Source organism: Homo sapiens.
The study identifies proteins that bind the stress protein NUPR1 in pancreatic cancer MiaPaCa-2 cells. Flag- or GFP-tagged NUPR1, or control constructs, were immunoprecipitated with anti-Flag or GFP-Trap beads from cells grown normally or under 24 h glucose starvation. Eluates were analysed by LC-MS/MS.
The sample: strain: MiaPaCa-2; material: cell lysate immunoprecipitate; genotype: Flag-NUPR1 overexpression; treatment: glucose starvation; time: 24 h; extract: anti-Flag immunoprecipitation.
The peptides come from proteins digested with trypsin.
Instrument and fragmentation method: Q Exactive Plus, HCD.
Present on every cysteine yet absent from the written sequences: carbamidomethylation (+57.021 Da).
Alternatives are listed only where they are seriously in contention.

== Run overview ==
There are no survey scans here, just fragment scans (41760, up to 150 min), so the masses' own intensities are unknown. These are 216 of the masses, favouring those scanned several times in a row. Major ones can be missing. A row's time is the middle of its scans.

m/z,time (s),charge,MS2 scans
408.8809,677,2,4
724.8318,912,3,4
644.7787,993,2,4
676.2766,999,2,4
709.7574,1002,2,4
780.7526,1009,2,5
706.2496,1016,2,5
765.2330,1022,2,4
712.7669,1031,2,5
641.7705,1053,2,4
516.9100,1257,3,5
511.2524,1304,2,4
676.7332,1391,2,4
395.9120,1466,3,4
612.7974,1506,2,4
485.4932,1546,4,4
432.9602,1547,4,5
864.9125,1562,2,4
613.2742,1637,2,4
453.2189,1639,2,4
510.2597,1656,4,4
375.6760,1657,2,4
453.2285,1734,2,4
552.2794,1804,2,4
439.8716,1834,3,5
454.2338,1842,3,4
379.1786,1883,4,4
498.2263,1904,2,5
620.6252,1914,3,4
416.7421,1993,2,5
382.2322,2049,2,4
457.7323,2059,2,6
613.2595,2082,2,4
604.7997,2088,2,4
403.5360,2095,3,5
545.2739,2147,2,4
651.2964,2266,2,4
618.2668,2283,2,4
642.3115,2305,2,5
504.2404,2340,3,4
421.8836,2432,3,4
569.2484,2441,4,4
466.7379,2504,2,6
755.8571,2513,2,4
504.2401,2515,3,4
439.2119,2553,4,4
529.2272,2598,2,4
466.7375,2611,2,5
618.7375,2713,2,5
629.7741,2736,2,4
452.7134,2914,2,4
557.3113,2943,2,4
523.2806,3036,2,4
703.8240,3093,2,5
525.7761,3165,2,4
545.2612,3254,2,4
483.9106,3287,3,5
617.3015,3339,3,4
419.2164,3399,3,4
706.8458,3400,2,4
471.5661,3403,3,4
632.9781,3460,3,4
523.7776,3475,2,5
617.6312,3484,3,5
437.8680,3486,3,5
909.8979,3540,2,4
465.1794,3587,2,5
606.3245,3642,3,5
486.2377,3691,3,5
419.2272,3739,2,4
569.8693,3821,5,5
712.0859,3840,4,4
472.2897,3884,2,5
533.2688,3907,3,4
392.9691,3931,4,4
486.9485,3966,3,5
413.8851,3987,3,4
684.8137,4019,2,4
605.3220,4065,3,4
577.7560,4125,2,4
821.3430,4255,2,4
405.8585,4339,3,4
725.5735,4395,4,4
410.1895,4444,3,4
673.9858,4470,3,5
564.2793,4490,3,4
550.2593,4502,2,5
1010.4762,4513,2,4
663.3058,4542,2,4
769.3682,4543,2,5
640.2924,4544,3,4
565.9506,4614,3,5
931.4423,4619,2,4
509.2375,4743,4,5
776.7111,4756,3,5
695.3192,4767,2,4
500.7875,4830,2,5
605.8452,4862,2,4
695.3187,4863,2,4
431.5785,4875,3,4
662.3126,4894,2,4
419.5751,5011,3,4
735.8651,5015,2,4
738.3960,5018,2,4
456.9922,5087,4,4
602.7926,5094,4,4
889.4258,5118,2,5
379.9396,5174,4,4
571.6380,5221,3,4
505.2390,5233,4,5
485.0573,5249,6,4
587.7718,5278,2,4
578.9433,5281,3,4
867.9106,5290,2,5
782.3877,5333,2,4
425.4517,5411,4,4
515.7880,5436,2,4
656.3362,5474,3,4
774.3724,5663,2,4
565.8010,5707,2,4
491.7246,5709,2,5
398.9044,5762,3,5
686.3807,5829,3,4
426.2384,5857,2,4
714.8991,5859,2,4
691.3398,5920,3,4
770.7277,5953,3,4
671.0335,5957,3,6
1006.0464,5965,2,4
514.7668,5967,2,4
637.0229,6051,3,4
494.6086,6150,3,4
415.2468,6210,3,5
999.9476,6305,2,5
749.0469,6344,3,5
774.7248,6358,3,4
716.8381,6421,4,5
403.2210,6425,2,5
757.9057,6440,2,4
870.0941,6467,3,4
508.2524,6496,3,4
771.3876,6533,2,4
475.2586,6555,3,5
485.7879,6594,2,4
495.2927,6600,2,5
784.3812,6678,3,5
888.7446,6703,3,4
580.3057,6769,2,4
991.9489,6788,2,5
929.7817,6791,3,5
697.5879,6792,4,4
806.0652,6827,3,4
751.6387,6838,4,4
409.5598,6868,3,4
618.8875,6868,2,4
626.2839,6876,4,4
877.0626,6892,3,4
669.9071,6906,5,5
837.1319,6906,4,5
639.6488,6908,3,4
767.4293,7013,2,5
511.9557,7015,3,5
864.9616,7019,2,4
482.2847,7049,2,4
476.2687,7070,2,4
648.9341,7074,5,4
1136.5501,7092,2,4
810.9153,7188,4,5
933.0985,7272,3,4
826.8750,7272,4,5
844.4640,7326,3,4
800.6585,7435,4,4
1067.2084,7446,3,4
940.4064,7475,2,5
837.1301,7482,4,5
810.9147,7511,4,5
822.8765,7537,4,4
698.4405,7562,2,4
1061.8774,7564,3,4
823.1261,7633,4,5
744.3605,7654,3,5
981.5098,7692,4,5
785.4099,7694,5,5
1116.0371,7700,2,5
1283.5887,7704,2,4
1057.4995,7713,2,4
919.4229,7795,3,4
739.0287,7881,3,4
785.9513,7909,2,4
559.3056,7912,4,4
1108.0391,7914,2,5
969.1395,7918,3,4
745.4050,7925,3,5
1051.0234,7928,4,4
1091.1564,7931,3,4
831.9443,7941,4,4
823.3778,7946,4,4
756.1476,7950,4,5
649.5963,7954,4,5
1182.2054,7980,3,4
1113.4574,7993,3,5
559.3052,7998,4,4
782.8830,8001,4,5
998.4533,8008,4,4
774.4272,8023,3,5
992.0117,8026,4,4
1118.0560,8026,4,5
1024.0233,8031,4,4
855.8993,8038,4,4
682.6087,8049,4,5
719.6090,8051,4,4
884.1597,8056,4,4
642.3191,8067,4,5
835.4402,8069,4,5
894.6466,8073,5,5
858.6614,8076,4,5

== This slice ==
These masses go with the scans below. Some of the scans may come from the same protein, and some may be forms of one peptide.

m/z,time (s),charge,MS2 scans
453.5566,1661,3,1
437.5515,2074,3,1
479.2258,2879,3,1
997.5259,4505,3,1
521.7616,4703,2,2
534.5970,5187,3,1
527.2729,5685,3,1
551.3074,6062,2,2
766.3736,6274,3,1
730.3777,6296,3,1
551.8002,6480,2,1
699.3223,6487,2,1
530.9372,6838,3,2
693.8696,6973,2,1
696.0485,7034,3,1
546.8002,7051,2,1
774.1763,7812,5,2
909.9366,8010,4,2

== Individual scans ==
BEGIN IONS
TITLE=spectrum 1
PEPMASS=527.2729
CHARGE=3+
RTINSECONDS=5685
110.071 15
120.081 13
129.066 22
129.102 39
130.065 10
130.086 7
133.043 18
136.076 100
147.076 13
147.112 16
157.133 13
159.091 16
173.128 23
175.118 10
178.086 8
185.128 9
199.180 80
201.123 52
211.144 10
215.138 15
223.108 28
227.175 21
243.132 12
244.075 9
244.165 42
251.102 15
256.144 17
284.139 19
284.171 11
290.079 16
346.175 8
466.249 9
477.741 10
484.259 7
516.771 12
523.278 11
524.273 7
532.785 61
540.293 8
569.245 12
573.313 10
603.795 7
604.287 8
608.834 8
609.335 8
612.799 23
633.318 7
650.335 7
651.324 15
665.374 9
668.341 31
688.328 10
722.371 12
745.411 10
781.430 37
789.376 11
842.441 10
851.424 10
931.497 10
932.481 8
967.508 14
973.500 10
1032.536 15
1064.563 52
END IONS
Peak annotations: 110.07 = imm(H) | 129.10 = y1-H2O | 130.09 = y1-NH3 | 133.04 = imm(C(cam)) | 147.11 = y1 | 159.09 = imm(W) | 199.18 = a2 | 227.18 = b2 | 284.17 = y2 | 484.26 = y7^2 | 524.27 = y8-NH3^2 | 532.79 = y8^2 | 540.29 = y4 | 604.29 = y9-NH3^2 | 612.80 = y9^2 | 651.32 = y5-NH3 | 668.34 = y5 | 781.43 = y6 | 967.51 = y7 | 1064.56 = y8
Top candidate: LLECPWLQQQHK (0.99)
Protein: Inositol 1,4,5-trisphosphate-gated calcium channel ITPR3 (ITPR3, Q14573)

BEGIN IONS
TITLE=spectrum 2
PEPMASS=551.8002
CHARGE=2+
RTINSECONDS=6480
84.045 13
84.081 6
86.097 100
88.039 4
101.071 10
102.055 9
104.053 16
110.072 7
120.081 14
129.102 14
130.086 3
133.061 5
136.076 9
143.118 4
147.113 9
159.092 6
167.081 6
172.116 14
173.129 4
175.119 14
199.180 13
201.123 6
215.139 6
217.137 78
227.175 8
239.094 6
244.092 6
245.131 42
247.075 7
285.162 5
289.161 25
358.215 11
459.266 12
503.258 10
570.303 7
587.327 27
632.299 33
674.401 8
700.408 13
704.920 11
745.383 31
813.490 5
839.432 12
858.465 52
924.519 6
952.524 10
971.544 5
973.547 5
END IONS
Peak annotations: 84.05 = imm(E-H2O) | 86.10 = imm(L/I) | 102.06 = imm(E) | 104.05 = imm(M) | 175.12 = y1 | 199.18 = int IL-CO | 217.14 = a2 | 227.18 = int IL | 245.13 = b2 | 289.16 = y2 | 358.22 = b3 | 503.26 = y4 | 632.30 = y5 | 745.38 = y6 | 858.47 = y7 | 971.54 = y8
Top candidate: MILLEVN[Deamidated]NR (0.90); alternatively MILLEVNN[Deamidated]R (0.05)
These differ only in where the modification sits.
Protein: Actin-related protein 2/3 complex subunit 2 (ARPC2, O15144)

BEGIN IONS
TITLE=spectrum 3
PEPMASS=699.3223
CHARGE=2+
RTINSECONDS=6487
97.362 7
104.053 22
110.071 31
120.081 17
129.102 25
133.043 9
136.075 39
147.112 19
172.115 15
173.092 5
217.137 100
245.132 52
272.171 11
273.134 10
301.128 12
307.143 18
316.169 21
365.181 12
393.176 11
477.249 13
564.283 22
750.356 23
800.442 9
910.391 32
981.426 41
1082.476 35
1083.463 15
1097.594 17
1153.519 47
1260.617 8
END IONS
Peak annotations: 104.05 = imm(M) | 129.10 = y1-H2O | 133.04 = imm(C(cam)) | 147.11 = y1 | 173.09 = int AT | 217.14 = a2 | 245.13 = b2 | 307.14 = y2 | 316.17 = b3 | 477.25 = y4 | 564.28 = y5 | 750.36 = y6 | 910.39 = y7 | 981.43 = y8 | 1082.48 = y9 | 1153.52 = y10
Top candidate: MLATACWSGLCK (0.99)
Protein: U4/U6 small nuclear ribonucleoprotein Prp4 (PRPF4, O43172)

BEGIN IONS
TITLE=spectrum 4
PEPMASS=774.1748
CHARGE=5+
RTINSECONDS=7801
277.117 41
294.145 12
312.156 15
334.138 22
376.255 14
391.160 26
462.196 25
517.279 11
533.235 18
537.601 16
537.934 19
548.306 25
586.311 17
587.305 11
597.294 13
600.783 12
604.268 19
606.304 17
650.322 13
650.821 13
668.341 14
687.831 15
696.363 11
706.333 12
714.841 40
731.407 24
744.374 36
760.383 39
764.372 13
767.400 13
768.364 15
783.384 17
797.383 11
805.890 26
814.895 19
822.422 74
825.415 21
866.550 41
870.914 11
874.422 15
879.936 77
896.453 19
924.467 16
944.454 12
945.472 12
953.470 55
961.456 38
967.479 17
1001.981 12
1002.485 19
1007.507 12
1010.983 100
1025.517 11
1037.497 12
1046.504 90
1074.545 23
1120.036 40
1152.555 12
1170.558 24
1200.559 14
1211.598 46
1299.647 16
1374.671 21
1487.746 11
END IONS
Peak annotations: 277.12 = b2 | 334.14 = int FAD | 376.26 = y3 | 391.16 = b3 | 462.20 = b4 | 533.24 = b5 | 548.31 = y5 | 597.29 = y11-H2O^2 | 600.78 = b12^2 | 604.27 = b6 | 606.30 = y11^2 | 650.32 = b13^2 | 650.82 = b13^2 13C | 687.83 = y12^2 | 706.33 = b14-NH3^2 | 714.84 = b14^2 | 744.37 = y13^2 | 760.38 = y7 | 764.37 = b15^2 | 805.89 = b16-H2O^2 | 814.90 = b16^2 | 822.42 = y15^2 | 874.42 = y8 | 879.94 = y16^2 | 944.45 = y17-H2O^2 | 953.47 = y17^2 | 961.46 = y9 | 1001.98 = y18-H2O^2 | 1002.49 = y18-H2O^2 13C | 1010.98 = y18^2 | 1037.50 = y19-H2O^2 | 1046.50 = y19^2 | 1074.55 = y10 | 1120.04 = y20^2 | 1170.56 = y21^2 | 1200.56 = b12 | 1211.60 = y11 | 1299.65 = b13 | 1374.67 = y12 | 1487.75 = y13
Top candidate: FENAAAGNKPEAVEVTFADFDGVLYHISNPN[Deamidated]GDKTK (0.98)
Protein: Actin-related protein 2/3 complex subunit 2 (ARPC2, O15144)

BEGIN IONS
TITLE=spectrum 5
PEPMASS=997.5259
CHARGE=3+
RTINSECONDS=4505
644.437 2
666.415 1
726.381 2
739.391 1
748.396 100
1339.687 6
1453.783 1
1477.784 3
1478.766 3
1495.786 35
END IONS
Peak annotations: -
Top candidate: no confident match

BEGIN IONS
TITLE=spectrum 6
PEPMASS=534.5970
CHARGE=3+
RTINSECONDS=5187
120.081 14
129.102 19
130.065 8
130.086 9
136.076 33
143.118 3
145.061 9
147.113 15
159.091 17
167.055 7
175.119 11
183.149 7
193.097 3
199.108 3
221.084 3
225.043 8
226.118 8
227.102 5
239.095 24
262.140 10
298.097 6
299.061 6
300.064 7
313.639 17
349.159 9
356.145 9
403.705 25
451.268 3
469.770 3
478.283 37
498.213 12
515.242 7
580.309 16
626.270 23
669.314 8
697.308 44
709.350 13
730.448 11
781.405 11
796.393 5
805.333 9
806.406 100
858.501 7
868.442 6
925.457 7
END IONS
Peak annotations: 136.08 = imm(Y) | 175.12 = y1 | 199.11 = int PE-CO | 227.10 = int PE | 298.10 = b2 | 313.64 = b5^2 | 349.16 = b6^2 | 356.15 = int PEE | 403.71 = y6^2 | 451.27 = y3 | 498.21 = b4 | 580.31 = y4 | 626.27 = b5 | 669.31 = a6 | 697.31 = b6 | 709.35 = y5 | 806.41 = y6
Top candidate: HCSLQAVPEEIYR (0.99)
Protein: Protein scribble homolog (SCRIB, Q14160)

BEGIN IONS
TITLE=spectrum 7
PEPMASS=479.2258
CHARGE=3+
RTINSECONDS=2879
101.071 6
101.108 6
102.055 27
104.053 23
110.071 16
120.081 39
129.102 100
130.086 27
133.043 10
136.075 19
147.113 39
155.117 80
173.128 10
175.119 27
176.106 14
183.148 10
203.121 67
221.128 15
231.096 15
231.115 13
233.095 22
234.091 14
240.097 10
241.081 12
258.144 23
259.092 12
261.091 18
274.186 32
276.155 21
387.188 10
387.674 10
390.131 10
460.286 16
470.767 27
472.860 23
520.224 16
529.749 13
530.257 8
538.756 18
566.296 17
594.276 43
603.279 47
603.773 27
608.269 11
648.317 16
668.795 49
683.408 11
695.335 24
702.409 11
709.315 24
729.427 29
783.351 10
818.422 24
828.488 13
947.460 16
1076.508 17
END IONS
Peak annotations: 101.11 = imm(K) | 102.06 = imm(E) | 104.05 = imm(M) | 129.10 = y1-H2O | 130.09 = y1-NH3 | 147.11 = y1 | 203.12 = a2 | 231.12 = b2 | 258.14 = y2-H2O | 276.16 = y2 | 387.19 = y3-H2O | 390.13 = int MEE | 520.22 = y4 | 529.75 = y9-H2O^2 | 538.76 = y9^2 | 594.28 = y10-H2O^2 | 603.28 = y10^2 | 648.32 = y5 | 668.80 = y11^2 | 818.42 = y7 | 947.46 = y8 | 1076.51 = y9
Top candidate: VMEEEGLKDEEK (0.99)
Protein: Serine/threonine-protein kinase 38 (STK38, Q15208)

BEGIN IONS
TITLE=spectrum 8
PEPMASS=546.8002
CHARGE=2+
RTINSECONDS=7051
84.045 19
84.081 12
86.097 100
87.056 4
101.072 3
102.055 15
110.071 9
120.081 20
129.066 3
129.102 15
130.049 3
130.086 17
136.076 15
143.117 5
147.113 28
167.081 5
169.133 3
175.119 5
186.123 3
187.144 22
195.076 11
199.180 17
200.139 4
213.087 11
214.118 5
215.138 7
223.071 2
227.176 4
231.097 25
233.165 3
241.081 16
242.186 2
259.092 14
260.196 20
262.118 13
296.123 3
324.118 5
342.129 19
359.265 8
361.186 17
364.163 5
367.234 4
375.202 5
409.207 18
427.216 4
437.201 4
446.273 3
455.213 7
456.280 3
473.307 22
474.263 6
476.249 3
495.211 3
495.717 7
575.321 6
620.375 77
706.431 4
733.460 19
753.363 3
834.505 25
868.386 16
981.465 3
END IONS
Peak annotations: 84.05 = imm(E-H2O) | 84.08 = imm(K-NH3) | 86.10 = imm(L/I) | 87.06 = imm(N) | 102.06 = a1 | 120.08 = imm(F) | 129.10 = y1-H2O | 130.09 = y1-NH3 | 147.11 = y1 | 186.12 = int NV-CO | 187.14 = int TL-CO | 214.12 = int NV | 215.14 = int TL | 231.10 = a2 | 241.08 = b2-H2O | 242.19 = y2-H2O | 259.09 = b2 | 260.20 = y2 | 262.12 = int FN | 342.13 = b3-H2O | 359.27 = y3 | 361.19 = int FNV | 367.23 = y6^2 | 375.20 = int LFN | 455.21 = b4-H2O | 456.28 = y4-NH3 | 473.31 = y4 | 476.25 = int TLFN | 620.38 = y5 | 733.46 = y6 | 834.51 = y7
Top candidate: EETLFNVIK (0.99)
Protein: Inositol 1,4,5-trisphosphate-gated calcium channel ITPR3 (ITPR3, Q14573)

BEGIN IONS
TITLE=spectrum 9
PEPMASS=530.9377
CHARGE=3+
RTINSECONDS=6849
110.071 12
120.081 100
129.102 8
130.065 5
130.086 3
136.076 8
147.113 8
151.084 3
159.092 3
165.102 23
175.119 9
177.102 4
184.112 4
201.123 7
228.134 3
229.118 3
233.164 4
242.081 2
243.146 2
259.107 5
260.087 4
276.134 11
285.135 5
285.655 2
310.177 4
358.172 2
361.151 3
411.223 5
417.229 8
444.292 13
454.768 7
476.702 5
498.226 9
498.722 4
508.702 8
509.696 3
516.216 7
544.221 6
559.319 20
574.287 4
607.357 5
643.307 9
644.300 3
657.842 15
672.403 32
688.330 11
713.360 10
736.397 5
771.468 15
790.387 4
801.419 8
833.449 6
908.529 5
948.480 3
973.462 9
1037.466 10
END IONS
Peak annotations: 120.08 = imm(F) | 129.10 = y1-H2O | 130.09 = y1-NH3 | 136.08 = imm(Y) | 147.11 = y1 | 159.09 = imm(W) | 243.15 = b2 | 310.18 = y2 | 358.17 = b3 | 411.22 = y3 | 574.29 = y4 | 688.33 = y5 | 790.39 = b6 | 801.42 = y6 | 948.48 = y7
Top candidate: NKDWVFINYTYK (0.99)
Protein: Serine/threonine-protein kinase 38 (STK38, Q15208)

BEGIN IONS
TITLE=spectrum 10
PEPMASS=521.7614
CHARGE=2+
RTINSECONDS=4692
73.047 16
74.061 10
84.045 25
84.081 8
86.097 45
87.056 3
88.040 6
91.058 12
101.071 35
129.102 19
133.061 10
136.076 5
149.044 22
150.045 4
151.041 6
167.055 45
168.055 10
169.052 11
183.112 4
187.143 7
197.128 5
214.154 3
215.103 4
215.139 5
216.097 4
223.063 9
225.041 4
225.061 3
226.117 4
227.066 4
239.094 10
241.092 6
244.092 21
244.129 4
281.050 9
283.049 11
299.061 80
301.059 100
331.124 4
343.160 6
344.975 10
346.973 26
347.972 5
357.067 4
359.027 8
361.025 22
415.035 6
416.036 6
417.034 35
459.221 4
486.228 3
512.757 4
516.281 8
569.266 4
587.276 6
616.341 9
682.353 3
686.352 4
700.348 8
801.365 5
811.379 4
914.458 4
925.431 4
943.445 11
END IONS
Peak annotations: 84.05 = imm(E-H2O) | 86.10 = imm(L/I) | 101.07 = a1 | 214.15 = a2 | 512.76 = p-H2O^2 | 569.27 = b5-H2O | 587.28 = b5 | 801.37 = y7 | 914.46 = y8
Top candidate: QLSEEPSPR (0.90)
Protein: Ankyrin repeat domain-containing protein SOWAHA (SOWAHA, Q2M3V2)

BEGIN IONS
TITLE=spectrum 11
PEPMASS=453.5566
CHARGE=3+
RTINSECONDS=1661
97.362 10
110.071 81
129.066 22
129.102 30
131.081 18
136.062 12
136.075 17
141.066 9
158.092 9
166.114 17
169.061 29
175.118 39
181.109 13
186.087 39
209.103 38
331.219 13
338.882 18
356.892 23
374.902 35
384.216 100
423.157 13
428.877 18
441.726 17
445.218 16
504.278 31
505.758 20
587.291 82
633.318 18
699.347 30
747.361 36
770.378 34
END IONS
Peak annotations: 110.07 = imm(H) | 136.08 = imm(Y) | 158.09 = a2 | 166.11 = y2^2 | 169.06 = b2-NH3 | 175.12 = y1 | 181.11 = int HA-CO | 186.09 = b2 | 209.10 = int HA | 331.22 = y2 | 384.22 = y6^2 | 441.73 = y7^2 | 505.76 = y8^2 | 587.29 = y9^2
Top candidate: GQYQDHAIDRR (0.99)
Protein: Scaffold attachment factor B2 (SAFB2, Q14151)

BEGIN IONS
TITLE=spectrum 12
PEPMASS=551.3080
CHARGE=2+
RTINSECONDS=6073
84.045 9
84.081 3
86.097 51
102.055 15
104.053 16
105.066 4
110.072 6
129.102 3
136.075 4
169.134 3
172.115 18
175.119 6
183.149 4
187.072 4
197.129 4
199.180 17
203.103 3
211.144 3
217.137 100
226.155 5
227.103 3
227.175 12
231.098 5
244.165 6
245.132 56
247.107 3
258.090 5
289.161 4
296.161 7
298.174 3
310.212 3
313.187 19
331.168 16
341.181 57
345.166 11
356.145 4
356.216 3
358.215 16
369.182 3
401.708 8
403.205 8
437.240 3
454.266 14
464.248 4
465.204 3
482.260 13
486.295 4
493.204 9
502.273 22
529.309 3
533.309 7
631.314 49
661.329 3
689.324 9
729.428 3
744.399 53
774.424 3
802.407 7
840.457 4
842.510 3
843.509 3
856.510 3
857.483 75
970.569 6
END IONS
Against scan 2, this peptide measures about 0.98 Da lighter. Recurring here: that scan's b2, b3, y1 and y2. Moved by the same mass: scan 2's y4 to 502.27, y5 to 631.31, y6 to 744.40, y7 to 857.48, y8 to 970.57.
Peak annotations: 84.05 = imm(E-H2O) | 86.10 = imm(L/I) | 102.06 = imm(E) | 104.05 = imm(M) | 175.12 = y1 | 199.18 = int IL-CO | 217.14 = a2 | 227.18 = int IL | 245.13 = b2 | 289.16 = y2 | 356.22 = int LLE | 358.22 = b3 | 403.21 = y3 | 502.27 = y4 | 631.31 = y5 | 744.40 = y6 | 840.46 = y7-NH3 | 857.48 = y7 | 970.57 = y8
Top candidate: MILLEVNNR (0.99)
Protein: Actin-related protein 2/3 complex subunit 2 (ARPC2, O15144)

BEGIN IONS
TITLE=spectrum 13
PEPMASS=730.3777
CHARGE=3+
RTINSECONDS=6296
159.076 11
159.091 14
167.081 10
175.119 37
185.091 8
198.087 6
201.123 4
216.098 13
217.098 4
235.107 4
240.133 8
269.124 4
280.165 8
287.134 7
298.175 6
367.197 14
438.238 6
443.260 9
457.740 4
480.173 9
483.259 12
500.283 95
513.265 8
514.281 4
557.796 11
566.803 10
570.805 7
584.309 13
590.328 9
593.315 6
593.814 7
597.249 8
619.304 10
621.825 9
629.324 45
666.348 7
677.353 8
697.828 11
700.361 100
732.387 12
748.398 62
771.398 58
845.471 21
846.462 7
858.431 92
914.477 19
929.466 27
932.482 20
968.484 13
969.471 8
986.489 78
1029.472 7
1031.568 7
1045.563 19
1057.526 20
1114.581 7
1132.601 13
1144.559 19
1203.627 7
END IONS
Peak annotations: 159.08 = int SA | 167.08 = int PS-H2O | 175.12 = y1 | 185.09 = int PS | 198.09 = int QS-H2O | 201.12 = int SL | 216.10 = int QS | 217.10 = int FS-H2O | 235.11 = int FS | 240.13 = b2-NH3 | 280.17 = int PSL-H2O | 287.13 = int SAGA | 298.18 = int PSL | 443.26 = b4 | 457.74 = b9-H2O^2 | 483.26 = y4-NH3 | 500.28 = y4 | 513.27 = int PSLSAG | 514.28 = b10-H2O^2 | 557.80 = b11-H2O^2 | 566.80 = b11^2 | 590.33 = b5 | 593.32 = b12-H2O^2 | 593.81 = b12-H2O^2 13C | 621.83 = b13-H2O^2 | 629.32 = y5 | 666.35 = b14^2 | 700.36 = y6 | 748.40 = b7 | 771.40 = y7 | 858.43 = y8 | 914.48 = b9-H2O | 929.47 = y9 | 932.48 = b9 | 968.48 = y10-H2O | 969.47 = y10-NH3 | 986.49 = y10 | 1045.56 = b10 | 1057.53 = y11 | 1114.58 = b11-H2O | 1132.60 = b11 | 1144.56 = y12 | 1203.63 = b12
Top candidate: KQSVFSAPSLSAGASAAEPLDR (0.99)
Protein: Inositol 1,4,5-trisphosphate-gated calcium channel ITPR3 (ITPR3, Q14573)

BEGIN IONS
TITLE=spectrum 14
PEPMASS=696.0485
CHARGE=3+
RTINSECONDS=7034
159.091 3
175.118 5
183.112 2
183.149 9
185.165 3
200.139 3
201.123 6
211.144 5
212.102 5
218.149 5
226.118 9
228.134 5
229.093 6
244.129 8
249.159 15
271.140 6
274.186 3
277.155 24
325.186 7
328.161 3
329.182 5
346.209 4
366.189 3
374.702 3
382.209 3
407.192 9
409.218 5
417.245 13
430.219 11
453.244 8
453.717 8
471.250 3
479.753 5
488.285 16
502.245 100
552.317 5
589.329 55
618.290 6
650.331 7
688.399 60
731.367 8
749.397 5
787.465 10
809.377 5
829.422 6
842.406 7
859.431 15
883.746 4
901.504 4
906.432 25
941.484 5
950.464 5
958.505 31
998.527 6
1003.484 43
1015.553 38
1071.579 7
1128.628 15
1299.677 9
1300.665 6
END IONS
Peak annotations: 200.14 = y2-H2O | 201.12 = y2-NH3 | 212.10 = int PN | 218.15 = y2 | 226.12 = b2-H2O | 228.13 = int NL | 229.09 = int GGN | 244.13 = b2 | 271.14 = int GNV | 325.19 = int PNL | 328.16 = int GGNV | 329.18 = y3-NH3 | 346.21 = y3 | 366.19 = b6^2 | 407.19 = b3 | 417.25 = y4 | 430.22 = b7^2 | 453.24 = int PNLQ | 471.25 = y5-NH3 | 479.75 = b8^2 | 488.29 = y5 | 552.32 = int PNLQV | 589.33 = y6 | 618.29 = b5 | 650.33 = b12^2 | 688.40 = y7 | 731.37 = b6 | 749.40 = b14^2 | 787.47 = y8 | 842.41 = b7-NH3 | 859.43 = b7 | 901.50 = y9 | 941.48 = b8-NH3 | 958.51 = b8 | 998.53 = y11-NH3 | 1015.55 = y11 | 1071.58 = b9 | 1128.63 = y12 | 1299.68 = b12
Top candidate: DKYPNLQVIGGNVVTAAQAK (0.99)
Protein: Inosine-5'-monophosphate dehydrogenase 2 (IMPDH2, P12268)

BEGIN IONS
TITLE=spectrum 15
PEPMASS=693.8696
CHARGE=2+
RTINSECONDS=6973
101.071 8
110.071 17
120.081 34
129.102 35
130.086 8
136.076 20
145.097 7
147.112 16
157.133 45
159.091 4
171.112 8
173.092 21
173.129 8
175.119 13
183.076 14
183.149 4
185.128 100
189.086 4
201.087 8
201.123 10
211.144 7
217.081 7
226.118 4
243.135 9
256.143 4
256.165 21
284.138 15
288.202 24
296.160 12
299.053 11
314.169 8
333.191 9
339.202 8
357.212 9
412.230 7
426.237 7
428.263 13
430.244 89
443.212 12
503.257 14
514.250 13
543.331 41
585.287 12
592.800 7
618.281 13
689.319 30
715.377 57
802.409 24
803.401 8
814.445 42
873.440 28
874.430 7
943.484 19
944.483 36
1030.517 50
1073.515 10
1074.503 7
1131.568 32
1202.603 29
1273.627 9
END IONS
Peak annotations: 129.10 = y1-H2O | 130.09 = y1-NH3 | 145.10 = int AT-CO | 147.11 = y1 | 157.13 = a2 | 159.09 = imm(W) | 173.09 = int AT | 183.15 = int LP-CO | 185.13 = b2 | 189.09 = int TS | 211.14 = int LP | 217.08 = int SE | 256.14 = int PW-CO | 256.17 = b3 | 284.14 = int PW | 333.19 = y2 | 339.20 = b4-H2O | 357.21 = b4 | 412.23 = y3-H2O | 426.24 = b5-H2O | 430.24 = y3 | 543.33 = y4 | 592.80 = y11-H2O^2 | 715.38 = y6 | 814.45 = y7 | 943.48 = y8 | 1030.52 = y9 | 1131.57 = y10 | 1202.60 = y11
Top candidate: LAATSEVGDLPWK (0.99)
Protein: Unconventional myosin-X (MYO10, Q9HD67)

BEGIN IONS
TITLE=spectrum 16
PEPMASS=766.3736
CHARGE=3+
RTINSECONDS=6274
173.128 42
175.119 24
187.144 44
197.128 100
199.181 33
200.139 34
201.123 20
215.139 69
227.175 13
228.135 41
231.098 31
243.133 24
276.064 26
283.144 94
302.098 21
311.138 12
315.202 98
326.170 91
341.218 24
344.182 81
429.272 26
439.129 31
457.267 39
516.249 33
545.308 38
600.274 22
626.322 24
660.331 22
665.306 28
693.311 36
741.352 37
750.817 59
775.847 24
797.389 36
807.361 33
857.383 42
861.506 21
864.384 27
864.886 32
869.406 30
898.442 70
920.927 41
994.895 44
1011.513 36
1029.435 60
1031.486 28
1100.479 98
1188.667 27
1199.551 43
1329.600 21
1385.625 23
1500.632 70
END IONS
Peak annotations: 187.14 = a2 | 197.13 = b2-H2O | 199.18 = int IL-CO | 200.14 = y2-H2O | 201.12 = y2-NH3 | 215.14 = b2 | 227.18 = int IL | 228.14 = int LN | 231.10 = int TE | 243.13 = int EI | 302.10 = int N[Deamidated]GE | 315.20 = y3 | 326.17 = b3-H2O | 341.22 = int ILN | 344.18 = b3 | 429.27 = a4 | 457.27 = b4 | 600.27 = y11^2 | 626.32 = y6 | 693.31 = y13^2 | 741.35 = y7 | 750.82 = y14^2 | 807.36 = y15^2 | 864.38 = y16^2 | 864.89 = y16^2 13C | 869.41 = y8 | 920.93 = y17^2 | 1029.44 = y9 | 1031.49 = b19-H2O^2 | 1100.48 = y10 | 1199.55 = y11 | 1385.63 = y13 | 1500.63 = y14
Top candidate: LTEILNLN[Deamidated]GEVACQDSSHPAK (0.99)
Protein: RING finger and SPRY domain-containing protein 1 (RSPRY1, Q96DX4)

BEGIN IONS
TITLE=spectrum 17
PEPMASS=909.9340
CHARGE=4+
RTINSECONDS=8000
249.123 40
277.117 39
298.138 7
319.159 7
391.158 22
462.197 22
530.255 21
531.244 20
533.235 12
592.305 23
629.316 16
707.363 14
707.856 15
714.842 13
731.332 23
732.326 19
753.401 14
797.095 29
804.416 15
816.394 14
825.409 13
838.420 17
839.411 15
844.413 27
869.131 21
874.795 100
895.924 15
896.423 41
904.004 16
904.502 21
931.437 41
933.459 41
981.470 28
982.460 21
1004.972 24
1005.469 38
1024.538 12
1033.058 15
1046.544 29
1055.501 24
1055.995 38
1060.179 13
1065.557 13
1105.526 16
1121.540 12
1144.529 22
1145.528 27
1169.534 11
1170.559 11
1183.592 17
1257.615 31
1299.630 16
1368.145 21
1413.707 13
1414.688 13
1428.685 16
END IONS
Compared with scan 4, the neutral mass is about 230.13 Da lighter. Shared peaks include that scan's b2, b3, b4, b5, b13 and b14^2. Moved by the same mass: scan 4's y7 to 530.26 (y5 here), y9 to 731.33 (y7 here), y10 to 844.41 (y8 here), y11 to 981.47 (y9 here), y12 to 1144.53 (y10 here).
Peak annotations: 249.12 = a2 | 277.12 = b2 | 298.14 = int PEA | 319.16 = y3 | 391.16 = b3 | 462.20 = b4 | 530.26 = y5 | 533.24 = b5 | 629.32 = y11^2 | 707.36 = y13^2 | 714.84 = b14^2 | 731.33 = y7 | 838.42 = y15^2 | 844.41 = y8 | 895.92 = y16^2 | 931.44 = y17^2 | 981.47 = y9 | 982.46 = b10-H2O | 1004.97 = y18^2 | 1005.47 = y18^2 13C | 1055.50 = y19^2 | 1056.00 = y19^2 13C | 1144.53 = y10 | 1145.53 = y10 13C | 1169.53 = y21^2 | 1257.62 = y11 | 1299.63 = b13 | 1413.71 = y13 | 1428.69 = b14
Top candidate: FENAAAGNKPEAVEVTFADFDGVLYHISNPNGDK (0.99)
Protein: Actin-related protein 2/3 complex subunit 2 (ARPC2, O15144)

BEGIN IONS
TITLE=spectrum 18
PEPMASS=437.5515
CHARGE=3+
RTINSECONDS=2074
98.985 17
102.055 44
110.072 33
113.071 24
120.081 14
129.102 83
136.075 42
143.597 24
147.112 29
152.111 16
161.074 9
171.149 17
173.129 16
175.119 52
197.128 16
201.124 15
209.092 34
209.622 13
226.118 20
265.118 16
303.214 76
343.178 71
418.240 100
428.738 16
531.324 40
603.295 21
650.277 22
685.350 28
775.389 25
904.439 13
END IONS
Peak annotations: -
Top candidate: unknown

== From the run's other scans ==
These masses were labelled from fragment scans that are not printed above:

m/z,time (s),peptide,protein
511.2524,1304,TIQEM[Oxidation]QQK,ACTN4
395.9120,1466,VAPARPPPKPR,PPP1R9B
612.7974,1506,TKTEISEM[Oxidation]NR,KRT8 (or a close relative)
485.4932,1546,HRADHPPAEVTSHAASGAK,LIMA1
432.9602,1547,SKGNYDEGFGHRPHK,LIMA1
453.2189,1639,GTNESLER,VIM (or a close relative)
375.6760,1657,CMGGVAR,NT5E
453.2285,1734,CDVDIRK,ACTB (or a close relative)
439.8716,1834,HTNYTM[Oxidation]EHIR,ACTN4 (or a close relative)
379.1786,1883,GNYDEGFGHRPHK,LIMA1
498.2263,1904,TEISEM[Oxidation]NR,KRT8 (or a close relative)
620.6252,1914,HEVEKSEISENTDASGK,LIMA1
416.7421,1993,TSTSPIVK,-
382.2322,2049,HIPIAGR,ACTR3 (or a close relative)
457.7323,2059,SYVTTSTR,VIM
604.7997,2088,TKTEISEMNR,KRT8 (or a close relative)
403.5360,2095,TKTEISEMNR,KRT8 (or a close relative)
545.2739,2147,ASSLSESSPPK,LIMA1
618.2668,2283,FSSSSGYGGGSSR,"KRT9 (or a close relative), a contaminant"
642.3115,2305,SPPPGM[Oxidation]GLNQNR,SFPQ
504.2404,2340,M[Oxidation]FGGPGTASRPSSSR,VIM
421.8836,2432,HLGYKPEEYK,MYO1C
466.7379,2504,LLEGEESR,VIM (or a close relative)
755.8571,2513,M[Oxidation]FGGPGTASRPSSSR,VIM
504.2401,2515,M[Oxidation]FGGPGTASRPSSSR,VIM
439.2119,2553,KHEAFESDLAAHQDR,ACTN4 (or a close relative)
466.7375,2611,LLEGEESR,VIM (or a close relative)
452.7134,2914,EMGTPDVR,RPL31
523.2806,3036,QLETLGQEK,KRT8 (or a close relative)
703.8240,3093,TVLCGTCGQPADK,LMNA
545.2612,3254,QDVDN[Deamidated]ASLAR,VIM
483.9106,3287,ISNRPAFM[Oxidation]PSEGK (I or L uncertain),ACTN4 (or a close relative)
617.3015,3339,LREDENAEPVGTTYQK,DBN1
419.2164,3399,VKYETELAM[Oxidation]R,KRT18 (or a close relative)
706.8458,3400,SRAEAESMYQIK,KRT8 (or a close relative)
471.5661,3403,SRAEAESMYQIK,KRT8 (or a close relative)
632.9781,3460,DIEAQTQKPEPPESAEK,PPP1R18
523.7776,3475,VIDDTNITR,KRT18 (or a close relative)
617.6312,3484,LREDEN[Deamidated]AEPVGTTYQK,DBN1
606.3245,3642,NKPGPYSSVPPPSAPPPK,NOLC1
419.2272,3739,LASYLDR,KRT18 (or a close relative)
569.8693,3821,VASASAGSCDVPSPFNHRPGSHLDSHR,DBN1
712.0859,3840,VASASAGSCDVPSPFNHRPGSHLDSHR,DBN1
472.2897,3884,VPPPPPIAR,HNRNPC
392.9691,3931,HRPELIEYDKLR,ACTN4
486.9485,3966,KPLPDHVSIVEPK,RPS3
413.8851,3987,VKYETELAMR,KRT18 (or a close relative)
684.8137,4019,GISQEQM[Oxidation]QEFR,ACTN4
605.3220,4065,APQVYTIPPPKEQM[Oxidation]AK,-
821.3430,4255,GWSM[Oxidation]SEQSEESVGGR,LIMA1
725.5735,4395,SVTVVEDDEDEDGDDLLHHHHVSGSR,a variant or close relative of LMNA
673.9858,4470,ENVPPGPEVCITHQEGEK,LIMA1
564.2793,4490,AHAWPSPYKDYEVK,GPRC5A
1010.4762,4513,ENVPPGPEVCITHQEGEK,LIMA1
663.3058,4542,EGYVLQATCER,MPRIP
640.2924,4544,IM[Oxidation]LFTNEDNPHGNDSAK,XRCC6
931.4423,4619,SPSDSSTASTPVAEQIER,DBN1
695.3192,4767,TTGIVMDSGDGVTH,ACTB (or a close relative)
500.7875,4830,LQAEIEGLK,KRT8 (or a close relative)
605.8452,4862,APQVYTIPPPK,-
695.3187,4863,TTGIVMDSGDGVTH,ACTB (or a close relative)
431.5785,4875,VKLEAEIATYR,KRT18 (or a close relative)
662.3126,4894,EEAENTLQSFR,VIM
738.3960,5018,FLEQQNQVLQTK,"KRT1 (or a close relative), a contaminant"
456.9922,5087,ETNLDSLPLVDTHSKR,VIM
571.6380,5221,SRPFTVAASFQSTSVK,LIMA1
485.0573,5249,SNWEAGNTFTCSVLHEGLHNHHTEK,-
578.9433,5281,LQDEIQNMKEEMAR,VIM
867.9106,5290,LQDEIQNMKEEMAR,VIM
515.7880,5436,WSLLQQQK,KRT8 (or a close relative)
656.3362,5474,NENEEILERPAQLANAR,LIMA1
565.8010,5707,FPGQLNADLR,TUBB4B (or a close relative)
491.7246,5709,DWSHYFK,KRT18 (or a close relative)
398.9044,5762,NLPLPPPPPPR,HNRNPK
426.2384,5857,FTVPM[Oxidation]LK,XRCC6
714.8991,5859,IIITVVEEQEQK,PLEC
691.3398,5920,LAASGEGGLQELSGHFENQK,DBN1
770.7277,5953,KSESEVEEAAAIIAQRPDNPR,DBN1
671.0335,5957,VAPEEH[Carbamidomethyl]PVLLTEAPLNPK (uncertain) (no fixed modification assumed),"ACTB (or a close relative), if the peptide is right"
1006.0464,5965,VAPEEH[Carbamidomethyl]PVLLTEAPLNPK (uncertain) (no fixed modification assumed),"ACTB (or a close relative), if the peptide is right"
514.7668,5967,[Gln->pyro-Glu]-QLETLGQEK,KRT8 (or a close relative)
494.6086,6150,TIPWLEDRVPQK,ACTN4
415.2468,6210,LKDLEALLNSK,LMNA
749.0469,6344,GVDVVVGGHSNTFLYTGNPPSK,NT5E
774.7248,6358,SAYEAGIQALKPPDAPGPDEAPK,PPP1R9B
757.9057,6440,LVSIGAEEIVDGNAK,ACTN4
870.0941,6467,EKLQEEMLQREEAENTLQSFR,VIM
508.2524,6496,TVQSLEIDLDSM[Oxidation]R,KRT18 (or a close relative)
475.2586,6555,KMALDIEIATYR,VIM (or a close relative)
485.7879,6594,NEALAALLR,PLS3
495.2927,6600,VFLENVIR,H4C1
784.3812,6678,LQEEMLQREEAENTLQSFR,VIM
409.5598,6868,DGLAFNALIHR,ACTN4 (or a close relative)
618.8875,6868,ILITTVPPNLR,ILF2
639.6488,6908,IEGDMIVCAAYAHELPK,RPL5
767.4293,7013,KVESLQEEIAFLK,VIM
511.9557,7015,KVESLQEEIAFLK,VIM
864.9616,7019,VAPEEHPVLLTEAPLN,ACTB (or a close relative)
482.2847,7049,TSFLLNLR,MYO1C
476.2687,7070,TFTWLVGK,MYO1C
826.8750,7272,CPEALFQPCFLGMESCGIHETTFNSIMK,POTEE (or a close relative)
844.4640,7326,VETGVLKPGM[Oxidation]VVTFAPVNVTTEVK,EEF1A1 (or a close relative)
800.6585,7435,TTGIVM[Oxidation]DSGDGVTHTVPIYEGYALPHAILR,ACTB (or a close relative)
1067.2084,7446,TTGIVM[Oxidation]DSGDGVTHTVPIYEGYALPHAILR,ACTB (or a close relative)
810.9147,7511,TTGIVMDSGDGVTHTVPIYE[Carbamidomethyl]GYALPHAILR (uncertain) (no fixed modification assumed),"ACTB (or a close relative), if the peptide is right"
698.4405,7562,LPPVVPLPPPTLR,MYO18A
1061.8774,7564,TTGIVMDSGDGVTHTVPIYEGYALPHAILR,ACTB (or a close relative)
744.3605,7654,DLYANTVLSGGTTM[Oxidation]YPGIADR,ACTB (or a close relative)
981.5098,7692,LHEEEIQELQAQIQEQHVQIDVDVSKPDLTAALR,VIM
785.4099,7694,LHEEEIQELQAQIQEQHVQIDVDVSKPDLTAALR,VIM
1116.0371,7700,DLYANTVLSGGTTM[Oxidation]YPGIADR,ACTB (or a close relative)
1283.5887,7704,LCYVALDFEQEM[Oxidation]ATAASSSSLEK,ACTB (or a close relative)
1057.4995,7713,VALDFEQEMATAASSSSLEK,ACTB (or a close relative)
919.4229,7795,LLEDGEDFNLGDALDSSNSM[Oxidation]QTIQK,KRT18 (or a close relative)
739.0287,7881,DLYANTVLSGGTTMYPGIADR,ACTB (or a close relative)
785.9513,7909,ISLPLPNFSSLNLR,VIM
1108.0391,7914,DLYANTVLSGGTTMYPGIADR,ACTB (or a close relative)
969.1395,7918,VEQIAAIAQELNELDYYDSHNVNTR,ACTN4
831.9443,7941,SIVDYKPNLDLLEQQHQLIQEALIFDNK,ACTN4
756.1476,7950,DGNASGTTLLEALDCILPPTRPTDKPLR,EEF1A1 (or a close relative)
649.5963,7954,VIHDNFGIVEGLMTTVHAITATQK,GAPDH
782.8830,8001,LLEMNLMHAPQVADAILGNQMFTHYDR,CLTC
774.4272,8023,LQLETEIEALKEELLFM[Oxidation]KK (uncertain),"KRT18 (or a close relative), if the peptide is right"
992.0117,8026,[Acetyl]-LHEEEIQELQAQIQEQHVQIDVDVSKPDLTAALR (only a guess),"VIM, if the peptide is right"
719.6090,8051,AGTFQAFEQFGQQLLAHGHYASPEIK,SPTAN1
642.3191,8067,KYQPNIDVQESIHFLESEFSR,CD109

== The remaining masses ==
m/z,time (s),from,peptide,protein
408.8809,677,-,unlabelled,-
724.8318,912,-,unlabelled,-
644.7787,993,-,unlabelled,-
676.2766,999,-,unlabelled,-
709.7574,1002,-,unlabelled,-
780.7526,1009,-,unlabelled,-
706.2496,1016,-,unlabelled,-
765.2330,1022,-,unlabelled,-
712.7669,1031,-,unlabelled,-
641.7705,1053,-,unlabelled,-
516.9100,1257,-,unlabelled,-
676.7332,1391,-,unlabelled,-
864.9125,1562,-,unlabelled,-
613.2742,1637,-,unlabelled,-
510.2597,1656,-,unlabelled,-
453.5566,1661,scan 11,GQYQDHAIDRR,SAFB2
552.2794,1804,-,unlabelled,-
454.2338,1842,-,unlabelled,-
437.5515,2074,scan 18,unlabelled,-
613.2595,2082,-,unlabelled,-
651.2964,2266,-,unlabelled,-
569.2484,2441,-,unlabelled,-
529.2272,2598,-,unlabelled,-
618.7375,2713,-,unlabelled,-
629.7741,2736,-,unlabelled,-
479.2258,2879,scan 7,VMEEEGLKDEEK,STK38
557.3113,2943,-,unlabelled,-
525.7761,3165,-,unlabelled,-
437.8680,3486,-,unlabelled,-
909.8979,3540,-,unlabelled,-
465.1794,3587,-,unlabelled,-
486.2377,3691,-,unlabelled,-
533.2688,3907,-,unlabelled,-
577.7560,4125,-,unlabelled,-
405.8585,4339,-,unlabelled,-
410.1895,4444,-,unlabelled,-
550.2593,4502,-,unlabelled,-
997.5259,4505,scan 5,unlabelled,-
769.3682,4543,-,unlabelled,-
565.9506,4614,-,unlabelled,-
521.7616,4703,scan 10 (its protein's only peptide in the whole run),QLSEEPSPR,SOWAHA (rests on one peptide)
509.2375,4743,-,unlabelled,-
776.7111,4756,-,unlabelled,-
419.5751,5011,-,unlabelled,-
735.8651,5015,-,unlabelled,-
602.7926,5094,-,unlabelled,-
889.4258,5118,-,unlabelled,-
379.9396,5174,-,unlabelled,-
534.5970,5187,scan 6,HCSLQAVPEEIYR,SCRIB
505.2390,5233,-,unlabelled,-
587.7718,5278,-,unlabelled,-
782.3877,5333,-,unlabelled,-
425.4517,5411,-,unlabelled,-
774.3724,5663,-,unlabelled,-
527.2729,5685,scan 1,LLECPWLQQQHK,ITPR3
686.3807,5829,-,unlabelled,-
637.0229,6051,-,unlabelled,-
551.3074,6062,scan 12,MILLEVNNR,ARPC2
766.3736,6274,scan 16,LTEILNLN[Deamidated]GEVACQDSSHPAK,RSPRY1
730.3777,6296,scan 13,KQSVFSAPSLSAGASAAEPLDR,ITPR3
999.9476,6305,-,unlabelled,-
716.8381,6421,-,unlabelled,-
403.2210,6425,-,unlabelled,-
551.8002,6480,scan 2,MILLEVN[Deamidated]NR (site uncertain),ARPC2
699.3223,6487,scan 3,MLATACWSGLCK,PRPF4
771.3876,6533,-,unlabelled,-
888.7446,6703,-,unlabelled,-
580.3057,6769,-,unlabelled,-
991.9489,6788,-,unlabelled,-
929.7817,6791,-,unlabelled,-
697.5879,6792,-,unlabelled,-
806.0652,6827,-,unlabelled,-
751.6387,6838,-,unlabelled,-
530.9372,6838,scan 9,NKDWVFINYTYK,STK38
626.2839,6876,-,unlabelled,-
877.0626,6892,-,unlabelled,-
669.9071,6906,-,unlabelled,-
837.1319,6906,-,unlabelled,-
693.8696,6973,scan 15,LAATSEVGDLPWK,MYO10
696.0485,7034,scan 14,DKYPNLQVIGGNVVTAAQAK,IMPDH2
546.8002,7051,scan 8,EETLFNVIK,ITPR3
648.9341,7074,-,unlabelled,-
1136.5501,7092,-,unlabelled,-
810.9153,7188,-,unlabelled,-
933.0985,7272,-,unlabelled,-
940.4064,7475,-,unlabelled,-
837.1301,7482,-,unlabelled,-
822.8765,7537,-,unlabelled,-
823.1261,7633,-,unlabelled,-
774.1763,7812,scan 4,FENAAAGNKPEAVEVTFADFDGVLYHISNPN[Deamidated]GDKTK,ARPC2
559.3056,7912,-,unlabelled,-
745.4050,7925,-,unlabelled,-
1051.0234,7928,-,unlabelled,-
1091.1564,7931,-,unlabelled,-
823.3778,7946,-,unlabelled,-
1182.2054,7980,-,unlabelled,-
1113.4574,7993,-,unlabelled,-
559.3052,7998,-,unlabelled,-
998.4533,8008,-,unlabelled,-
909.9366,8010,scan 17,FENAAAGNKPEAVEVTFADFDGVLYHISNPNGDK,ARPC2
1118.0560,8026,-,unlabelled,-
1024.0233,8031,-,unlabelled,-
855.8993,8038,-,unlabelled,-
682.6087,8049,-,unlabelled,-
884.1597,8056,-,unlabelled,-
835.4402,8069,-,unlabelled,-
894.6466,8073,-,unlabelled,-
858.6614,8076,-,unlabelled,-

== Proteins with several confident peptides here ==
- Scans 1, 8 and 13: 3 peptides of Inositol 1,4,5-trisphosphate-gated calcium channel ITPR3 (ITPR3, Q14573). These scans cover residues 932-953, 1508-1519 and 2352-2360 of its 2671 residues.
- Scans 2, 4, 12 and 17: 3 peptides of Actin-related protein 2/3 complex subunit 2 (ARPC2, O15144). These scans cover residues 1-9 and 19-54 of its 300 residues.
- Scans 7 and 9: 2 peptides of Serine/threonine-protein kinase 38 (STK38, Q15208). These scans cover residues 51-62 and 435-446 of its 465 residues.